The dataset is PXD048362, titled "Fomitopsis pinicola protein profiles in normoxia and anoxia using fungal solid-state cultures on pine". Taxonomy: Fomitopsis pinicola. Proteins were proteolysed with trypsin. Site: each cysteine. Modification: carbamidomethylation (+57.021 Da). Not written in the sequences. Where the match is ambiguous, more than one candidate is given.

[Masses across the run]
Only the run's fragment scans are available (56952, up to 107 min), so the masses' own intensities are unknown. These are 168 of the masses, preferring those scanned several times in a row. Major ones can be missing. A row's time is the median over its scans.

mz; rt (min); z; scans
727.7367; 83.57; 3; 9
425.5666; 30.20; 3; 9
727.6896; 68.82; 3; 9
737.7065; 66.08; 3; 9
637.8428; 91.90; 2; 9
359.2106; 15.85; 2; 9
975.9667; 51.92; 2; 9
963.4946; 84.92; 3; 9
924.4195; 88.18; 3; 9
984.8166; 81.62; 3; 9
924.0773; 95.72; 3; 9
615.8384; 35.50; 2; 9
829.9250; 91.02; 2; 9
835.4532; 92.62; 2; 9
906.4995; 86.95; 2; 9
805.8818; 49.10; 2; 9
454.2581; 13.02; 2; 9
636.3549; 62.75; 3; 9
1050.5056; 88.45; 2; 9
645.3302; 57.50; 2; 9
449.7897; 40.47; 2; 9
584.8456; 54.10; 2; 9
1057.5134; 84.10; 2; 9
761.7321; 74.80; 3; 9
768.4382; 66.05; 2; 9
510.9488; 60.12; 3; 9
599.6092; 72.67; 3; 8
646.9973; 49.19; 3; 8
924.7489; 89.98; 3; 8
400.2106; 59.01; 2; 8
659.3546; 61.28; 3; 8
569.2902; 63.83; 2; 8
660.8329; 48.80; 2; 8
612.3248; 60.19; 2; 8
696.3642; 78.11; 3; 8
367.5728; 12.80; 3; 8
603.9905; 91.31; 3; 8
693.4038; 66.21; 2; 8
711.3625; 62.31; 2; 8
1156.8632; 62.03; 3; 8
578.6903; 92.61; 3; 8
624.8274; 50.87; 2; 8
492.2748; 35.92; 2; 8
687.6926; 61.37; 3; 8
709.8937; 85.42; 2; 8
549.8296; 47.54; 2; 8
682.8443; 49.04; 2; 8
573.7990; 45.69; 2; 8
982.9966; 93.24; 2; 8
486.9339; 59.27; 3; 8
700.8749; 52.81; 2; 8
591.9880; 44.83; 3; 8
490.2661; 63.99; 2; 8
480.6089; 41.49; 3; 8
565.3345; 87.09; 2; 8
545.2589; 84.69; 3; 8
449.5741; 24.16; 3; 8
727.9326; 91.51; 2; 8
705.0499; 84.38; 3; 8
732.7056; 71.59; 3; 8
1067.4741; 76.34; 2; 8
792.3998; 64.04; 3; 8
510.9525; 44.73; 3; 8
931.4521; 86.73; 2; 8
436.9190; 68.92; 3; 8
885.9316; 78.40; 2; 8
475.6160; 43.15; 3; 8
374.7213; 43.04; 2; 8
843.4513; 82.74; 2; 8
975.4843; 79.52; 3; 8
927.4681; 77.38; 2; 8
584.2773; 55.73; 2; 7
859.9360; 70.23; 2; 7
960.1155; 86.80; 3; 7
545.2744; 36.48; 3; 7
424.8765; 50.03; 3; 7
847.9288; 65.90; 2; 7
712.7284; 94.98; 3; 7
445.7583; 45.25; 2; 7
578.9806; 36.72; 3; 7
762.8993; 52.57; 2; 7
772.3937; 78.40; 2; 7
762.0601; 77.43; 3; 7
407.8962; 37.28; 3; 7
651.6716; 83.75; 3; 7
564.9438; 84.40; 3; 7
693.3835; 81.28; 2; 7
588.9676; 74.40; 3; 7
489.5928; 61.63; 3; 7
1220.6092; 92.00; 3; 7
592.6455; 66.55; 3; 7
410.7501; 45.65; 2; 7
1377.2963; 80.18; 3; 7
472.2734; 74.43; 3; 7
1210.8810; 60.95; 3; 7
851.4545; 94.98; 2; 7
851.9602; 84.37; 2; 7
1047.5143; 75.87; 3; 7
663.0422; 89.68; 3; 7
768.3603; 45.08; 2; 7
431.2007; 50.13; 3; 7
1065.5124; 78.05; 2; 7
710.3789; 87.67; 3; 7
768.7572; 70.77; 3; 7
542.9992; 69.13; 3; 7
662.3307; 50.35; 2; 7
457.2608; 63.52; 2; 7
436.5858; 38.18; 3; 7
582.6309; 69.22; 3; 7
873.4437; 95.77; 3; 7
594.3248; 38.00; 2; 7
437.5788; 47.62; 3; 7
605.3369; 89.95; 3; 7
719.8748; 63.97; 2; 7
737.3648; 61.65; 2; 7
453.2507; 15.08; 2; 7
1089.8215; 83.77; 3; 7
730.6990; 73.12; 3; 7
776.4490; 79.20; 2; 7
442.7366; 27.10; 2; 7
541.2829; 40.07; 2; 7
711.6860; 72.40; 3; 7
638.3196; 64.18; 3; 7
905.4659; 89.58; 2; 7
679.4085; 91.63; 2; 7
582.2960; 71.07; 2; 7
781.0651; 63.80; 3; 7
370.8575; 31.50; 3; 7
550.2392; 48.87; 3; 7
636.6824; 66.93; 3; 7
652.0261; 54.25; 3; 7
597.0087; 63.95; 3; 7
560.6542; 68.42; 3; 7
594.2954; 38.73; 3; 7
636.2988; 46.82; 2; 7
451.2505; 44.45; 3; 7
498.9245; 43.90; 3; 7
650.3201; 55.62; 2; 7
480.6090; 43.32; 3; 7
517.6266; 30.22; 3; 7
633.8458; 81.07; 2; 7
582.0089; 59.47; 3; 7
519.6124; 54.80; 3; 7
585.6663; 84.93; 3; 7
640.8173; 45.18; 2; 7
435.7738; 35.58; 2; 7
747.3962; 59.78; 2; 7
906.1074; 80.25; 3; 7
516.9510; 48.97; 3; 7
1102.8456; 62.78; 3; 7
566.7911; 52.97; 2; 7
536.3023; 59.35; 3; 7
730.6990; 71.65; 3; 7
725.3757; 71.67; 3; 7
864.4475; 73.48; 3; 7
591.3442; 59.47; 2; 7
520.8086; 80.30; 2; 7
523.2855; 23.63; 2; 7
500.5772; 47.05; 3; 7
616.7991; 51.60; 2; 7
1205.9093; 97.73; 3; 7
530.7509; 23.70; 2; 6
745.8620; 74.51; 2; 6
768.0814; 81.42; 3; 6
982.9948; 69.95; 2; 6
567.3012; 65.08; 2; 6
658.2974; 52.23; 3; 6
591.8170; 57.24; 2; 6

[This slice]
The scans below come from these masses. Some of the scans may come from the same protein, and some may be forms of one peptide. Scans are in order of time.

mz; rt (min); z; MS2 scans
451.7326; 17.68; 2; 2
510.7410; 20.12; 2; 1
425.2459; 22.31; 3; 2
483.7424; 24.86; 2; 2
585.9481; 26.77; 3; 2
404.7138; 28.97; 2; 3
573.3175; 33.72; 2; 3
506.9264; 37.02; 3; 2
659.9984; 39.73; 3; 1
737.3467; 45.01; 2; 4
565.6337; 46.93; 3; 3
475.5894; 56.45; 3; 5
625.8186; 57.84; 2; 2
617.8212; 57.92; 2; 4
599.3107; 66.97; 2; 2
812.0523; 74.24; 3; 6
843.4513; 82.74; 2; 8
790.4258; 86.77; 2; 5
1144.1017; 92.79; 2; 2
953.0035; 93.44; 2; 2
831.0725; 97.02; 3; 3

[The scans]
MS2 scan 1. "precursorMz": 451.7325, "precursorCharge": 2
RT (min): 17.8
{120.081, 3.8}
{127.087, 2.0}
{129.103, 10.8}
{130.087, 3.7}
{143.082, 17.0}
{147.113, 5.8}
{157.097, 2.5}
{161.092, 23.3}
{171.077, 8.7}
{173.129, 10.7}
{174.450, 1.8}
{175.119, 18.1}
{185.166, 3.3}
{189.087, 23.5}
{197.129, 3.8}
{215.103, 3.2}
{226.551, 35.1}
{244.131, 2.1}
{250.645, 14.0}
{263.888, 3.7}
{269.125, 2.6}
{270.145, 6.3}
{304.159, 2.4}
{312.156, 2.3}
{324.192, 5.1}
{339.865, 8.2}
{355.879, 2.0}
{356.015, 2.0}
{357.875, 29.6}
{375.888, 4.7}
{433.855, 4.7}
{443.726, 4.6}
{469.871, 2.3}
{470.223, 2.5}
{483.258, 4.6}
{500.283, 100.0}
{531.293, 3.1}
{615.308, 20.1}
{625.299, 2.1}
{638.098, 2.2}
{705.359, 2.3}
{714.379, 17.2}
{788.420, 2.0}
Explained peaks:
175.12 → y1
304.16 → y2
500.28 → y4
250.65 → y4^2
615.31 → y5
714.38 → y6
189.09 → b2
483.26 → y4-NH3
171.08 → b2-H2O
270.15 → b3-H2O
161.09 → a2
197.13 → int. PV
215.10 → int. VD
312.16 → int. VDP
Top hit: STVDPVER
Chance of being right: 99%
Protein: non-chaperonin molecular chaperone ATPase (FOMPIDRAFT_1021055, S8ENZ4, Fomitopsis schrenkii)

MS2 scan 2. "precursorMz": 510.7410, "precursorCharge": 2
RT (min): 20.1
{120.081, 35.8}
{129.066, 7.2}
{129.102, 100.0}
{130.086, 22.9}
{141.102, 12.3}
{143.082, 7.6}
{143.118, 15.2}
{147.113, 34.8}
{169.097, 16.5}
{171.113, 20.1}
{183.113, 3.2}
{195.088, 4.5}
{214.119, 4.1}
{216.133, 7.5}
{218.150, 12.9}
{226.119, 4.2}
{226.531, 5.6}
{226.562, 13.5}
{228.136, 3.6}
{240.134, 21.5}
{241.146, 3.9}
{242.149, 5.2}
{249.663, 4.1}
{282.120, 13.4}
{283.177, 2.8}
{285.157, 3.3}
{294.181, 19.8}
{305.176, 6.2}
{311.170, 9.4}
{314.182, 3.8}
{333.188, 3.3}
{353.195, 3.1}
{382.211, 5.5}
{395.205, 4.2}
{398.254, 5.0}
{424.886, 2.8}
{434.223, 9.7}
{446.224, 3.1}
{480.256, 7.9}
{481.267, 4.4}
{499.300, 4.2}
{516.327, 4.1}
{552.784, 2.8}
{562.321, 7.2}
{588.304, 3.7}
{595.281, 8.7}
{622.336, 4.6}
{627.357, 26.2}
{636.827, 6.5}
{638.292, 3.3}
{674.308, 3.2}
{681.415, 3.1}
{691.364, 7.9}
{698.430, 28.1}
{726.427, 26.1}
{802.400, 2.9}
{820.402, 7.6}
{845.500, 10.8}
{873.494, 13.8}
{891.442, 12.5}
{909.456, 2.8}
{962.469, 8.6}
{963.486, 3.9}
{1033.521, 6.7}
Explained peaks:
333.19 → y3
480.26 → y4
595.28 → y5
909.46 → y8
820.40 → y7-H2O
891.44 → y8-H2O
446.22 → y8-H2O^2
120.08 → immonium F
Top hit: (-17.03)-QADKDFSAR
Chance of being right: 90%
Protein: non-chaperonin molecular chaperone ATPase (FOMPIDRAFT_1021055, S8ENZ4, Fomitopsis schrenkii)

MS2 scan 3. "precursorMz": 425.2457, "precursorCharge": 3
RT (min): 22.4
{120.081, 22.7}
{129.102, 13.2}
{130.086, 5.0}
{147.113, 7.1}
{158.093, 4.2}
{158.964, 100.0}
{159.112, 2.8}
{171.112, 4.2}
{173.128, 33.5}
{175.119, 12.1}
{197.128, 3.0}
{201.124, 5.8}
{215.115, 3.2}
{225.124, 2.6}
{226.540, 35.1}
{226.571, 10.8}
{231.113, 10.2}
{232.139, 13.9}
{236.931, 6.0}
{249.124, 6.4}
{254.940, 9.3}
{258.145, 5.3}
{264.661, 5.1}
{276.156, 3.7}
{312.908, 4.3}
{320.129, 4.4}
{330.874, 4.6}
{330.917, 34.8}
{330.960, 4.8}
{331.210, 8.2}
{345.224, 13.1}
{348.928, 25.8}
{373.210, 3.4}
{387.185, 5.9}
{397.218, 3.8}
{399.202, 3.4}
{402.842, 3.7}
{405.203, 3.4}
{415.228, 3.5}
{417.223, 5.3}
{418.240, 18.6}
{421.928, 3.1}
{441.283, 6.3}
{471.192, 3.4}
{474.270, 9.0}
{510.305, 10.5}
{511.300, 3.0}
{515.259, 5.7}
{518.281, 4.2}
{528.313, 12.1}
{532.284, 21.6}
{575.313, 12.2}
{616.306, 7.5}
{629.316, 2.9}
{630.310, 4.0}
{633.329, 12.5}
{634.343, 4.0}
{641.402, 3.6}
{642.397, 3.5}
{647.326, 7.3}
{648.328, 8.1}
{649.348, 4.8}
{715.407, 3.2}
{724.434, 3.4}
Explained peaks:
175.12 → y1
232.14 → y2
331.21 → y3
418.24 → y4
532.28 → y5
633.33 → y6
417.22 → y8^2
441.28 → b4
528.31 → b5
264.66 → b5^2
641.40 → b6
158.09 → y1-NH3
215.12 → y2-NH3
515.26 → y5-NH3
616.31 → y6-NH3
510.31 → b5-H2O
724.43 → b7-H2O
Top hit: KAQISITNSVGR
Chance of being right: 99%
Protein: non-chaperonin molecular chaperone ATPase (FOMPIDRAFT_1021055, S8ENZ4, Fomitopsis schrenkii)

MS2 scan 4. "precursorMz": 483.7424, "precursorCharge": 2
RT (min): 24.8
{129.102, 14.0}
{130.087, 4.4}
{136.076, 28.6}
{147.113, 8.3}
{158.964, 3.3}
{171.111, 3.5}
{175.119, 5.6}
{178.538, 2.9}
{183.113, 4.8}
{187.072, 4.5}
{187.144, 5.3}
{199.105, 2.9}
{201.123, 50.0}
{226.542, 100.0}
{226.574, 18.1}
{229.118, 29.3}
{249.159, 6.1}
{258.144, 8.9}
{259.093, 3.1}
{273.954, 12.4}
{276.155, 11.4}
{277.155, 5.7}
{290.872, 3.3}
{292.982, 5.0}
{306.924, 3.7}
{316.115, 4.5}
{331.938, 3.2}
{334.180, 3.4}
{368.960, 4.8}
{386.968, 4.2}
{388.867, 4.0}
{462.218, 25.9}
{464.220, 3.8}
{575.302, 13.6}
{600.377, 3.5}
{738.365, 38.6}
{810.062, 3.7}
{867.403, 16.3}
Explained peaks:
147.11 → y1
276.16 → y2
462.22 → y4
575.30 → y5
738.37 → y6
867.40 → y7
229.12 → b2
129.10 → y1-H2O
130.09 → y1-NH3
258.14 → y2-H2O
201.12 → a2
171.11 → int. LG
187.07 → int. GE
249.16 → int. YL-CO
259.09 → int. EE
277.16 → int. YL
316.12 → int. GEE
136.08 → immonium Y
Top hit: VEYLGEEK
Chance of being right: 99%
Protein: non-chaperonin molecular chaperone ATPase (FOMPIDRAFT_1021055, S8ENZ4, Fomitopsis schrenkii)

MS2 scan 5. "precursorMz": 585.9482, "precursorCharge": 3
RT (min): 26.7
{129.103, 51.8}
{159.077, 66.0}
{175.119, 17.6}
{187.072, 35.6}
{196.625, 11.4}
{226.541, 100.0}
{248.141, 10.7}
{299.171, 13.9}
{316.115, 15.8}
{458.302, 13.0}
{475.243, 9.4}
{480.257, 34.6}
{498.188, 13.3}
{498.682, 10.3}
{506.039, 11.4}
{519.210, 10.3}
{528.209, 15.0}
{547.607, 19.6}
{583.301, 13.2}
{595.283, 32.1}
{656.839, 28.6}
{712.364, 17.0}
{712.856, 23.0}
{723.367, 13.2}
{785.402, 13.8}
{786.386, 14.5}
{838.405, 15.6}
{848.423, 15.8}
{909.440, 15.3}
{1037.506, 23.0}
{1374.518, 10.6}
Compared with scan 2, this peptide measures about 735.36 Da heavier. Recurring here: that scan's y4, y5 and y8.
Explained peaks:
175.12 → y1
480.26 → y4
595.28 → y5
838.41 → y7
909.44 → y8
1037.51 → y9
583.30 → y10^2
656.84 → y11^2
547.61 → y14^3
187.07 → b2
316.12 → b3
159.08 → a2
Top hit: DAEQFKQADKDFSAR
Chance of being right: 99%
Protein: non-chaperonin molecular chaperone ATPase (FOMPIDRAFT_1021055, S8ENZ4, Fomitopsis schrenkii)

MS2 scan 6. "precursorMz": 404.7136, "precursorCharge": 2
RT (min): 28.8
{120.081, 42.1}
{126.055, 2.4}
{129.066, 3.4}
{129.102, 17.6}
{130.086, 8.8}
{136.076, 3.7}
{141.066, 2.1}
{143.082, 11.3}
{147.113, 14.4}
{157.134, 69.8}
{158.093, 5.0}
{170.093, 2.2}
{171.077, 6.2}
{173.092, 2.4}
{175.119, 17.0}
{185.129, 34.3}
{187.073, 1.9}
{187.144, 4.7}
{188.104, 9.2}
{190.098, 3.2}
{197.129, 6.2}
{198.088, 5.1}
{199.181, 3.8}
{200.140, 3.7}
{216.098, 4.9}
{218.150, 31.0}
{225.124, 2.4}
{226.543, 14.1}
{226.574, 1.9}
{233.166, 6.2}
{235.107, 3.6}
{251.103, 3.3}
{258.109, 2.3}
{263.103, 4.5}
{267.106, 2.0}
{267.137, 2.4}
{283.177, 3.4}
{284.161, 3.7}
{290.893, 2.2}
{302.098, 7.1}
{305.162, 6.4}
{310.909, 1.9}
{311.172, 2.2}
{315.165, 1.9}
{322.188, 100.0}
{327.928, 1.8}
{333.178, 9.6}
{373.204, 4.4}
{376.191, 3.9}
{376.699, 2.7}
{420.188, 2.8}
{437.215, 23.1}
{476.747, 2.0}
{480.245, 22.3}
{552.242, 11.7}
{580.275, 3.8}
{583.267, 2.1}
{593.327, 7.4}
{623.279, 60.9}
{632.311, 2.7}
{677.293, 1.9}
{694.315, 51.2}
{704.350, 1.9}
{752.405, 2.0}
Explained peaks:
147.11 → y1
218.15 → y2
333.18 → y3
480.25 → y4
593.33 → y5
216.10 → b2
129.10 → y1-H2O
130.09 → y1-NH3
200.14 → y2-H2O
315.17 → y3-H2O
198.09 → b2-H2O
311.17 → b3-H2O
188.10 → a2
120.08 → immonium F
Top hit: NTIFDAK
Chance of being right: 98%
Protein: non-chaperonin molecular chaperone ATPase (FOMPIDRAFT_1021055, S8ENZ4, Fomitopsis schrenkii)

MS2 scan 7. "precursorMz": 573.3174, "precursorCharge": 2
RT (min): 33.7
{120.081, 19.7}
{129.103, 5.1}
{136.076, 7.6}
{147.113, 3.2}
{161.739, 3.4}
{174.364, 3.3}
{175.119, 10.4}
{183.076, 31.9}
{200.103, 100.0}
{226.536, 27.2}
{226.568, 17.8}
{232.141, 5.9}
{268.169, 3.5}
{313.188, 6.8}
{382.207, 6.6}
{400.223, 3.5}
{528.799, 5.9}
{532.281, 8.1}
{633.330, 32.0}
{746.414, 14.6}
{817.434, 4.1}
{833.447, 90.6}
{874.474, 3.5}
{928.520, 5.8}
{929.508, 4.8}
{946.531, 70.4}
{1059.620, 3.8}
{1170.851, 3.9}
Relative to scan 3, the neutral mass is about 128.10 Da lighter. Shared peaks include that scan's y1, y2, y5 and y6. Shifted by that mass: scan 3's b4 to 313.19 (b3 here), b5 to 400.22 (b4 here).
Explained peaks:
175.12 → y1
232.14 → y2
532.28 → y5
633.33 → y6
746.41 → y7
833.45 → y8
946.53 → y9
200.10 → b2
313.19 → b3
400.22 → b4
928.52 → y9-H2O
929.51 → y9-NH3
528.80 → y10-H2O^2
183.08 → b2-NH3
382.21 → b4-H2O
Top hit: AQISITNSVGR
Chance of being right: 99%
Protein: non-chaperonin molecular chaperone ATPase (FOMPIDRAFT_1021055, S8ENZ4, Fomitopsis schrenkii)

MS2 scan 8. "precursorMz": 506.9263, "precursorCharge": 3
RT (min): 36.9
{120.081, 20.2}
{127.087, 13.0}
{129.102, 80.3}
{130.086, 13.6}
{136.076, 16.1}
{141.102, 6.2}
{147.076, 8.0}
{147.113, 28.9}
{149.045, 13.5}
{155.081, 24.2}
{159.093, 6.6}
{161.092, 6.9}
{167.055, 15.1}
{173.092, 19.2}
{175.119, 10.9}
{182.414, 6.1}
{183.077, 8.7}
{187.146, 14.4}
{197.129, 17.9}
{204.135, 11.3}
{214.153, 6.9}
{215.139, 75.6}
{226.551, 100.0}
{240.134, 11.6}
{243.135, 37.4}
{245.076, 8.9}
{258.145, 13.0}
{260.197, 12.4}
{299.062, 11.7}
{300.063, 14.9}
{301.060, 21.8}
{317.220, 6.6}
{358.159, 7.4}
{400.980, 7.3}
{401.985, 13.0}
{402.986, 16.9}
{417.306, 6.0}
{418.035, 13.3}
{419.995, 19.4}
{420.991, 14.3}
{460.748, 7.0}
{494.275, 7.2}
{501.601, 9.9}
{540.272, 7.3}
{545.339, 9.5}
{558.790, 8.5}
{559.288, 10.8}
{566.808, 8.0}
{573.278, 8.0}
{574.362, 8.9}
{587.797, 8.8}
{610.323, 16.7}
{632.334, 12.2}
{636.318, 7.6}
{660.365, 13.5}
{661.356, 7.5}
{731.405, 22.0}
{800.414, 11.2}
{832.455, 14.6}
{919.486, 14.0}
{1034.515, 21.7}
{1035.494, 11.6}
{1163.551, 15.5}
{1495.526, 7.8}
Explained peaks:
147.11 → y1
545.34 → y4
660.37 → y5
731.41 → y6
832.46 → y7
919.49 → y8
1034.52 → y9
1163.55 → y10
243.14 → b2
129.10 → y1-H2O
130.09 → y1-NH3
573.28 → y10-H2O^2
215.14 → a2
358.16 → int. IED
Top hit: LEIEDSTADELRK
Chance of being right: 99%
Protein: non-chaperonin molecular chaperone ATPase (FOMPIDRAFT_1021055, S8ENZ4, Fomitopsis schrenkii)

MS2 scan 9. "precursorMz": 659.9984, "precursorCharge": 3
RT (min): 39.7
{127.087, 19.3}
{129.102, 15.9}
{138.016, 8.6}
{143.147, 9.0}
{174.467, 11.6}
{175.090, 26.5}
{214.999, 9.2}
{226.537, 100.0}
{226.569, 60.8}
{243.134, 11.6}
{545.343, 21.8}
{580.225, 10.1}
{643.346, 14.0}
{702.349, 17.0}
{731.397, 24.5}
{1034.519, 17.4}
Relative to scan 8, the neutral mass is about 459.22 Da heavier. Recurring here: that scan's y4, y6 and y9. Shifted by that mass: scan 8's b2 to 702.35 (b6 here).
Explained peaks:
545.34 → y4
731.40 → y6
1034.52 → y9
702.35 → b6
129.10 → y1-H2O
643.35 → y5-NH3
175.09 → a2
Top hit: AMEKLEIEDSTADELRK
Chance of being right: 90%
Protein: non-chaperonin molecular chaperone ATPase (FOMPIDRAFT_1021055, S8ENZ4, Fomitopsis schrenkii)

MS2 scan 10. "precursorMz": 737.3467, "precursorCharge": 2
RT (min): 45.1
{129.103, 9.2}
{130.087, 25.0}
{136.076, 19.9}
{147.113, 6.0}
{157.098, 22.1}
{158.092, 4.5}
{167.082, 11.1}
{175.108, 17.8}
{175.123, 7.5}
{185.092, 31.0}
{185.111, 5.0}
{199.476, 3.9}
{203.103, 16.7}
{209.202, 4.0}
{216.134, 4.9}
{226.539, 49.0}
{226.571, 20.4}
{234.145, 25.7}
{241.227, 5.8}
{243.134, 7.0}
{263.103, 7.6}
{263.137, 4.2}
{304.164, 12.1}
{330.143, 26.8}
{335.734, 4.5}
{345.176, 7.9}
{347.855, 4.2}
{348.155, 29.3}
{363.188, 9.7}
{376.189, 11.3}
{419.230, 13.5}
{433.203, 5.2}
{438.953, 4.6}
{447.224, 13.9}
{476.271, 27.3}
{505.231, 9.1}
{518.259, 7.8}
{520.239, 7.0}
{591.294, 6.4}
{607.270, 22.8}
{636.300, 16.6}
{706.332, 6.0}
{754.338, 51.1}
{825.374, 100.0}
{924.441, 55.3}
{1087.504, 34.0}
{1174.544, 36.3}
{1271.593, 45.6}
Explained peaks:
304.16 → y2
433.20 → y3
520.24 → y4
607.27 → y5
754.34 → y6
825.37 → y7
924.44 → y8
1087.50 → y9
1174.54 → y10
1271.59 → y11
636.30 → y11^2
203.10 → b2
158.09 → y1-NH3
185.09 → b2-H2O
175.11 → a2
330.14 → int. PSY-H2O
348.16 → int. PSY
447.22 → int. PSYV
518.26 → int. PSYVA
136.08 → immonium Y
Top hit: TTPSYVAFSSEER
Chance of being right: 99%
Protein: non-chaperonin molecular chaperone ATPase (FOMPIDRAFT_1021055, S8ENZ4, Fomitopsis schrenkii)

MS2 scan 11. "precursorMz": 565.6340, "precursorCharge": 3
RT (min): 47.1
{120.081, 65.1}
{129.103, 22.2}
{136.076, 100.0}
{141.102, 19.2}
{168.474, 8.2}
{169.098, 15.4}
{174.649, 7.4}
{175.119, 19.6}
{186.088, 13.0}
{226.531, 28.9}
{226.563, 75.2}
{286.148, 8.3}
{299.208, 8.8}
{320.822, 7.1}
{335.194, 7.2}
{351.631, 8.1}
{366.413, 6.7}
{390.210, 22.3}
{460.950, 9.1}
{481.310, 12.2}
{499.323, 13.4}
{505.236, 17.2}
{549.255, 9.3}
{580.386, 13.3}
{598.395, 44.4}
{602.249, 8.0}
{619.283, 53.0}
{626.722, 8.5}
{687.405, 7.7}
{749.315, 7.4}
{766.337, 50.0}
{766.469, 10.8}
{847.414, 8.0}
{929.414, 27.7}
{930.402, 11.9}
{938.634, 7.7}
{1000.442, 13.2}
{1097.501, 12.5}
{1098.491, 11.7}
Explained peaks:
175.12 → y1
390.21 → y3
505.24 → y4
619.28 → y5
929.41 → y7
1000.44 → y8
1097.50 → y9
549.26 → y9^2
299.21 → b3
499.32 → b5
598.40 → b6
286.15 → y2-NH3
602.25 → y5-NH3
749.32 → y6-NH3
141.10 → b3-H2O^2
481.31 → b5-H2O
580.39 → b6-H2O
169.10 → int. PA
120.08 → immonium F
136.08 → immonium Y
Top hit: KAVVTVPAYFNDSQR
Chance of being right: 99%
Protein: non-chaperonin molecular chaperone ATPase (FOMPIDRAFT_1021055, S8ENZ4, Fomitopsis schrenkii)

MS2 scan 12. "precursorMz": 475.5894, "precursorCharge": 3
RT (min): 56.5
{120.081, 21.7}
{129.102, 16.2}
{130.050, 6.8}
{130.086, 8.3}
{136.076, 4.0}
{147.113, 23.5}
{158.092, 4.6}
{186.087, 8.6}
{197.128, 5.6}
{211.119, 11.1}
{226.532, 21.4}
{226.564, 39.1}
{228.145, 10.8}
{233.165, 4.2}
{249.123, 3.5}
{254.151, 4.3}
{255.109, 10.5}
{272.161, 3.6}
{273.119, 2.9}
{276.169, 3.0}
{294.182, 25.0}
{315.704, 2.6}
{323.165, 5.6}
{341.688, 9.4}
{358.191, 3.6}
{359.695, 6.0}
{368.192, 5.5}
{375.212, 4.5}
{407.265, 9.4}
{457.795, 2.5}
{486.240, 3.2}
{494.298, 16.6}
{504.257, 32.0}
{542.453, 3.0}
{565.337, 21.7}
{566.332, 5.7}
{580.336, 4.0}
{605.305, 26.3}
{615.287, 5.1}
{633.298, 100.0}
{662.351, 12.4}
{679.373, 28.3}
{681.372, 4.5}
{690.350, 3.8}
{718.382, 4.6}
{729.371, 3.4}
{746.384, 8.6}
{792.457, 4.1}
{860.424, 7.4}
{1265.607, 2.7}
Explained peaks:
147.11 → y1
294.18 → y2
407.27 → y3
494.30 → y4
565.34 → y5
679.37 → y6
792.46 → y7
228.15 → b2
375.21 → b3
504.26 → b4
633.30 → b5
746.38 → b6
860.42 → b7
129.10 → y1-H2O
130.09 → y1-NH3
276.17 → y2-H2O
662.35 → y6-NH3
211.12 → b2-NH3
358.19 → b3-NH3
486.24 → b4-H2O
615.29 → b5-H2O
605.31 → a5
158.09 → int. NA-CO
186.09 → int. NA
254.15 → int. ASL-H2O
255.11 → int. NAS-H2O
272.16 → int. ASL
273.12 → int. NAS
120.08 → immonium F
Top hit: ARFEEINASLFK
Chance of being right: 99%
Protein: non-chaperonin molecular chaperone ATPase (FOMPIDRAFT_1021055, S8ENZ4, Fomitopsis schrenkii)

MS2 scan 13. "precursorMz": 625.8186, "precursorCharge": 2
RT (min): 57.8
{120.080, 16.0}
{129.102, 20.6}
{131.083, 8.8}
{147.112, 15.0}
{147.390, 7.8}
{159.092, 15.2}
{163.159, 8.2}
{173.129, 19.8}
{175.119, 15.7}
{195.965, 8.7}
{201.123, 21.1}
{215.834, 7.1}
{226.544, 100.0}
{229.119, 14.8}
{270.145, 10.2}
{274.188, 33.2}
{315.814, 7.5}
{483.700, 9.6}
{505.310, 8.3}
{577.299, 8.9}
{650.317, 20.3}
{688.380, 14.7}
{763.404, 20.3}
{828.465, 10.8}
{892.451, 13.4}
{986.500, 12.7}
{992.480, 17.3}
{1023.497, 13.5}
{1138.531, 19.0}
Explained peaks:
147.11 → y1
650.32 → y5
763.40 → y6
892.45 → y7
201.12 → b2
129.10 → y1-H2O
270.15 → b3-H2O
173.13 → a2
Top hit: LSSAEIEQM(+15.99)VK
Chance of being right: 99%
Protein: non-chaperonin molecular chaperone ATPase (FOMPIDRAFT_1021055, S8ENZ4, Fomitopsis schrenkii)

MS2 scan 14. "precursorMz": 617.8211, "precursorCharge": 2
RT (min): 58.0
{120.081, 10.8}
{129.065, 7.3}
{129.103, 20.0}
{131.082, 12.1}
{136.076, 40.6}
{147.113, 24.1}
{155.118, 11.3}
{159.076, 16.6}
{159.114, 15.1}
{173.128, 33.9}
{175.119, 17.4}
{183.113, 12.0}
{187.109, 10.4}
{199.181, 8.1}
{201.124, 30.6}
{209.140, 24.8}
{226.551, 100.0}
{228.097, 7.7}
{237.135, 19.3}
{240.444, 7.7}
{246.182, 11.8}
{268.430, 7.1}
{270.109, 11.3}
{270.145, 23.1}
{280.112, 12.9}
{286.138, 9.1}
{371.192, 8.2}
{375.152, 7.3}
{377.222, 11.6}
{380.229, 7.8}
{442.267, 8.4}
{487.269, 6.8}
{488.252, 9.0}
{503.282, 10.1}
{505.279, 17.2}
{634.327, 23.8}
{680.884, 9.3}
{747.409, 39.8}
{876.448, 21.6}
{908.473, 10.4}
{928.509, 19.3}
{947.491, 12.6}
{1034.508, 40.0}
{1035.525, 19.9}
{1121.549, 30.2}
Compared with scan 13, this peptide measures about 15.99 Da lighter. Recurring here: scan 13's b2 and y1. Moved by the same mass: that scan's y5 to 634.33, y6 to 747.41, y7 to 876.45.
Explained peaks:
147.11 → y1
246.18 → y2
377.22 → y3
505.28 → y4
634.33 → y5
747.41 → y6
876.45 → y7
947.49 → y8
1034.51 → y9
1121.55 → y10
201.12 → b2
129.10 → y1-H2O
487.27 → y4-H2O
488.25 → y4-NH3
183.11 → b2-H2O
270.15 → b3-H2O
173.13 → a2
131.08 → int. SA-CO
159.08 → int. SA
371.19 → int. IEQ
375.15 → int. SSAE
Top hit: LSSAEIEQMVK
Chance of being right: 99%
Protein: non-chaperonin molecular chaperone ATPase (FOMPIDRAFT_1021055, S8ENZ4, Fomitopsis schrenkii)

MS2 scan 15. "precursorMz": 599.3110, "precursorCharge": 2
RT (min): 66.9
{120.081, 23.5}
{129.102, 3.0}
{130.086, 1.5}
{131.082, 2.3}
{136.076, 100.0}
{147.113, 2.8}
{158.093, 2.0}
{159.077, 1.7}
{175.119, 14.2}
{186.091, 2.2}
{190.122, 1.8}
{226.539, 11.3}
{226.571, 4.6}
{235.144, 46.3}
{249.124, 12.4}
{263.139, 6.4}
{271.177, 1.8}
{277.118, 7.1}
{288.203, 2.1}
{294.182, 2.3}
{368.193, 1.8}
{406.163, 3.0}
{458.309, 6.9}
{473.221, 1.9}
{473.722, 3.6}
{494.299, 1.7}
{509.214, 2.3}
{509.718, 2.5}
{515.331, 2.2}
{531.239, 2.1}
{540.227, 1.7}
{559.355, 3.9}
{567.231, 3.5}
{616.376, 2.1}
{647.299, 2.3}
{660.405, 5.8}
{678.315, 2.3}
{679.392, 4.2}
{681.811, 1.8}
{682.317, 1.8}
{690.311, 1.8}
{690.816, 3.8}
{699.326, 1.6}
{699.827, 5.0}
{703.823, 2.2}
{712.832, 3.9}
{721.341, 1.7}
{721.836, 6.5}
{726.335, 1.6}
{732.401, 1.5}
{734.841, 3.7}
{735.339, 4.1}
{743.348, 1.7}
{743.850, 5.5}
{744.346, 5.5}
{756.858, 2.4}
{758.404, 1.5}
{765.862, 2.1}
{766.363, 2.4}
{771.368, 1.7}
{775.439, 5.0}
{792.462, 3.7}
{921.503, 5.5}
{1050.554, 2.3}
Relative to scan 12, this peptide measures about 227.14 Da lighter. Recurring here: that scan's y1, y2, y4 and y7. Shifted by that mass: that scan's b4 to 277.12 (b2 here), b5 to 406.16 (b3 here).
Explained peaks:
147.11 → y1
294.18 → y2
494.30 → y4
792.46 → y7
921.50 → y8
1050.55 → y9
277.12 → b2
406.16 → b3
129.10 → y1-H2O
130.09 → y1-NH3
775.44 → y7-NH3
249.12 → a2
120.08 → immonium F
Top hit: FEEINASLFK
Chance of being right: 99%
Protein: non-chaperonin molecular chaperone ATPase (FOMPIDRAFT_1021055, S8ENZ4, Fomitopsis schrenkii)

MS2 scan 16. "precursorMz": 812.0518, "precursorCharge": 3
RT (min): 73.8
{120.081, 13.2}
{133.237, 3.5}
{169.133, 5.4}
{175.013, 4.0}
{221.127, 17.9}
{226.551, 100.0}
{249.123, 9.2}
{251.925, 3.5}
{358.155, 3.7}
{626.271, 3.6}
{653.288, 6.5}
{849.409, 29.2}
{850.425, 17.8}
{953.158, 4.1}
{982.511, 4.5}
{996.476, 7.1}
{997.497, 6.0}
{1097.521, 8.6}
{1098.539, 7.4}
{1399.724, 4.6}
Explained peaks:
653.29 → y5
849.41 → y7
996.48 → y8
1097.52 → y9
249.12 → b2
221.13 → a2
120.08 → immonium F
Top hit: TFTTVEDNQTTVTFPVYEGER
Chance of being right: 90%
Protein: non-chaperonin molecular chaperone ATPase (FOMPIDRAFT_1021055, S8ENZ4, Fomitopsis schrenkii)

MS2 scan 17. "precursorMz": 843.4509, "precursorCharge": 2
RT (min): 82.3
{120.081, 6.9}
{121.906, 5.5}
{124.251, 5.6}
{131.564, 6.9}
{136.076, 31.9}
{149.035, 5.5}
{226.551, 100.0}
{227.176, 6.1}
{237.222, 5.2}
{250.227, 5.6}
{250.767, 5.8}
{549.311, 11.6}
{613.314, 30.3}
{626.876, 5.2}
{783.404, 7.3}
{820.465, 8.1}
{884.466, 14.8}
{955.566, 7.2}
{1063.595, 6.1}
Explained peaks:
613.31 → y5
783.40 → y7
884.47 → y8
227.18 → b2
549.31 → y5-CH4SO
820.47 → y8-CH4SO
120.08 → immonium F
Top hit: LLGEFELTGIPPM(+15.99)PR
Chance of being right: 90%
Protein: non-chaperonin molecular chaperone ATPase (FOMPIDRAFT_1021055, S8ENZ4, Fomitopsis schrenkii)

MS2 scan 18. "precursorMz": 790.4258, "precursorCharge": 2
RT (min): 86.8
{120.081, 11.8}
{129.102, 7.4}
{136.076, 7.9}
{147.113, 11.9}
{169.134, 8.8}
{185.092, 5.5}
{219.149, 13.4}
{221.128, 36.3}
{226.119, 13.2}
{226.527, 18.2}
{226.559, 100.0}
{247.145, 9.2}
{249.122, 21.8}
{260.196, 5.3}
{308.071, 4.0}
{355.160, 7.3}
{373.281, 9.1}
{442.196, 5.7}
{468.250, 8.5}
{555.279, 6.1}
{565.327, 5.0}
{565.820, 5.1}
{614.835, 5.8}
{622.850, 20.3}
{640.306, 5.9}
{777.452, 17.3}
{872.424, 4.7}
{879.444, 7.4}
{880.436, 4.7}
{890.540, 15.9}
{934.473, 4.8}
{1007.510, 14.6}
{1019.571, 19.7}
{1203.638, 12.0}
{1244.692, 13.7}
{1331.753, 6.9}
Explained peaks:
147.11 → y1
260.20 → y2
373.28 → y3
777.45 → y7
890.54 → y8
1019.57 → y9
1244.69 → y11
622.85 → y11^2
249.12 → b2
129.10 → y1-H2O
565.33 → y10-H2O^2
872.42 → b8-H2O
221.13 → a2
185.09 → int. SP
226.12 → int. PQ
355.16 → int. PQE
442.20 → int. SPQE
555.28 → int. PQEIS
120.08 → immonium F
Top hit: TFSPQEISSMVLIK
Chance of being right: 99%
Protein: non-chaperonin molecular chaperone ATPase (FOMPIDRAFT_1021055, S8ENZ4, Fomitopsis schrenkii)

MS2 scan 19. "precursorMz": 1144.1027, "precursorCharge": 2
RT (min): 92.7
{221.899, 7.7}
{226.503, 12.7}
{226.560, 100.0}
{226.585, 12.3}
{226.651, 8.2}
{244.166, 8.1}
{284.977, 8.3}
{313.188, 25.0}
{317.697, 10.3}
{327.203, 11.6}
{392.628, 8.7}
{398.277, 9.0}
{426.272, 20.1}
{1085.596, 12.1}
Explained peaks:
244.17 → y2
1085.60 → y9
313.19 → b3
426.27 → b4
398.28 → a4
327.20 → int. VNL
Top hit: VVNLVEGENFTPEFLQINPK
Chance of being right: 60%
Protein: GST N-terminal domain-containing protein (FOMPIDRAFT_1021944, S8ELS7, Fomitopsis schrenkii), if the peptide is right

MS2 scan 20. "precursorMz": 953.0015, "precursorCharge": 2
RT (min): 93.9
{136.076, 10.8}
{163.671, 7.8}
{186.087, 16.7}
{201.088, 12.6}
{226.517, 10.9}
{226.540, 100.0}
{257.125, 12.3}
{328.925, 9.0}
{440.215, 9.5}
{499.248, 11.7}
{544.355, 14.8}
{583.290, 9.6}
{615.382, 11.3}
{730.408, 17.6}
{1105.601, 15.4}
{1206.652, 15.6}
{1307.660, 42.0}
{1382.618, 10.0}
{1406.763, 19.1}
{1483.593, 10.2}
Explained peaks:
544.36 → y5
615.38 → y6
730.41 → y7
1105.60 → y10
1206.65 → y11
1307.66 → y12
1406.76 → y13
186.09 → b2
257.13 → b3
499.25 → b5
201.09 → int. AE
Top hit: GQAELVTTFEVDANGLLK
Chance of being right: 99%
Protein: non-chaperonin molecular chaperone ATPase (FOMPIDRAFT_1021055, S8ENZ4, Fomitopsis schrenkii)

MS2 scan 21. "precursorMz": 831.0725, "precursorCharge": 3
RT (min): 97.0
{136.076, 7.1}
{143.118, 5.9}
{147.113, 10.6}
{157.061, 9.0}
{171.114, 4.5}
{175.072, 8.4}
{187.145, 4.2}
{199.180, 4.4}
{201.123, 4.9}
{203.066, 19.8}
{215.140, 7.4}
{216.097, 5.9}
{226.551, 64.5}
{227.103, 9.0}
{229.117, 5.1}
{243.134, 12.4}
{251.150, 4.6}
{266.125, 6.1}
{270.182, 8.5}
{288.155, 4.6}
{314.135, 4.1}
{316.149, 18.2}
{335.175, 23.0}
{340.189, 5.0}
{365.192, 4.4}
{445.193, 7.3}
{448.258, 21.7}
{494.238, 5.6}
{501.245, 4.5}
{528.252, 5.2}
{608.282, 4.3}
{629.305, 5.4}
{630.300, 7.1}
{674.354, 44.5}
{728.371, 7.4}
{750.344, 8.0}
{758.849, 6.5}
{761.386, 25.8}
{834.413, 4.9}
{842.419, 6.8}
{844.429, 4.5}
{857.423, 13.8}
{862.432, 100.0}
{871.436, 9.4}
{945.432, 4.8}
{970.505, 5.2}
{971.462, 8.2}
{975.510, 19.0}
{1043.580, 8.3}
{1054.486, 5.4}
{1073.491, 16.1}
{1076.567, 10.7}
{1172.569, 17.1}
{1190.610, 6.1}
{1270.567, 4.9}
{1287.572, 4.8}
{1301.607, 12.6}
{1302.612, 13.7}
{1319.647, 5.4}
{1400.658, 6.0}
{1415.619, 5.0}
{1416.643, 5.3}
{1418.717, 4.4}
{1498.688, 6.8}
Explained peaks:
147.11 → y1
335.18 → y3
448.26 → y4
674.35 → y6
761.39 → y7
862.43 → y8
975.51 → y9
1076.57 → y10
1190.61 → y11
1319.65 → y12
1418.72 → y13
842.42 → y15^2
203.07 → b2
316.15 → b3
445.19 → b4
945.43 → b8
1073.49 → b9
1172.57 → b10
1301.61 → b11
758.85 → b13^2
844.43 → y8-H2O
1302.61 → y12-NH3
1498.69 → b13-H2O
750.34 → b13-NH3^2
175.07 → a2
288.16 → a3
187.15 → int. TI-CO
201.12 → int. DL-CO
215.14 → int. TI
216.10 → int. NT
227.10 → int. PE
229.12 → int. DL
243.13 → int. LE
251.15 → int. IH
266.13 → int. HQ
314.14 → int. SPE
340.19 → int. PEI
365.19 → int. HQV
494.24 → int. HQVE
501.25 → int. SYIH
528.25 → int. PEIGM
136.08 → immonium Y
Top hit: SDLESYIHQVENTITSPEIGMK
Chance of being right: 99%
Protein: non-chaperonin molecular chaperone ATPase (FOMPIDRAFT_1021055, S8ENZ4, Fomitopsis schrenkii)
Likely also present: GLVLIAFSQYLQQCPFDEHVK/3 at m/z 831.43, with b2 171.11, b3 270.18, y7 871.44, y10 1287.57, y11 1400.66

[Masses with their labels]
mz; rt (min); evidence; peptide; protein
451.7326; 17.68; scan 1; STVDPVER; non-chaperonin molecular chaperone ATPase (S8ENZ4)
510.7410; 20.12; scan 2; (-17.03)-QADKDFSAR; non-chaperonin molecular chaperone ATPase (S8ENZ4)
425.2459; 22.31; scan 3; KAQISITNSVGR; non-chaperonin molecular chaperone ATPase (S8ENZ4)
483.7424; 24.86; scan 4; VEYLGEEK; non-chaperonin molecular chaperone ATPase (S8ENZ4)
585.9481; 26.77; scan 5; DAEQFKQADKDFSAR; non-chaperonin molecular chaperone ATPase (S8ENZ4)
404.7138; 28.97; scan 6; NTIFDAK; non-chaperonin molecular chaperone ATPase (S8ENZ4)
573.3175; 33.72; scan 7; AQISITNSVGR; non-chaperonin molecular chaperone ATPase (S8ENZ4)
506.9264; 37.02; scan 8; LEIEDSTADELRK; non-chaperonin molecular chaperone ATPase (S8ENZ4)
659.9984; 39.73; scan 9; AMEKLEIEDSTADELRK; non-chaperonin molecular chaperone ATPase (S8ENZ4)
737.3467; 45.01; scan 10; TTPSYVAFSSEER; non-chaperonin molecular chaperone ATPase (S8ENZ4)
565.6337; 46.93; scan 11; KAVVTVPAYFNDSQR; non-chaperonin molecular chaperone ATPase (S8ENZ4)
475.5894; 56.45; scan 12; ARFEEINASLFK; non-chaperonin molecular chaperone ATPase (S8ENZ4)
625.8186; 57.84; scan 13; LSSAEIEQM(+15.99)VK; non-chaperonin molecular chaperone ATPase (S8ENZ4)
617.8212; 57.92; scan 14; LSSAEIEQMVK; non-chaperonin molecular chaperone ATPase (S8ENZ4)
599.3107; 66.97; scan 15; FEEINASLFK; non-chaperonin molecular chaperone ATPase (S8ENZ4)
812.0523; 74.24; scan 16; TFTTVEDNQTTVTFPVYEGER; non-chaperonin molecular chaperone ATPase (S8ENZ4)
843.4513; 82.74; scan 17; LLGEFELTGIPPM(+15.99)PR; non-chaperonin molecular chaperone ATPase (S8ENZ4)
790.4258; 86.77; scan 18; TFSPQEISSMVLIK; non-chaperonin molecular chaperone ATPase (S8ENZ4)
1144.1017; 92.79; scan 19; VVNLVEGENFTPEFLQINPK (uncertain); GST N-terminal domain-containing protein (S8ELS7), if the peptide is right
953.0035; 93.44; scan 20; GQAELVTTFEVDANGLLK; non-chaperonin molecular chaperone ATPase (S8ENZ4)
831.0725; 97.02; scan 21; SDLESYIHQVENTITSPEIGMK; non-chaperonin molecular chaperone ATPase (S8ENZ4)

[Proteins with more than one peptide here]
- Scans 1, 2, 3, 4, 5, 6, 7, 8, 9, 10, 11, 12, 13, 14, 15, 16, 17, 18, 20 and 21: 19 peptides of non-chaperonin molecular chaperone ATPase (FOMPIDRAFT_1021055, S8ENZ4, Fomitopsis schrenkii). These scans cover residues 41-53, 69-75, 109-130, 145-159, 304-323, 431-451, 459-491, 502-539, 544-565 and 581-597 of its 614 residues.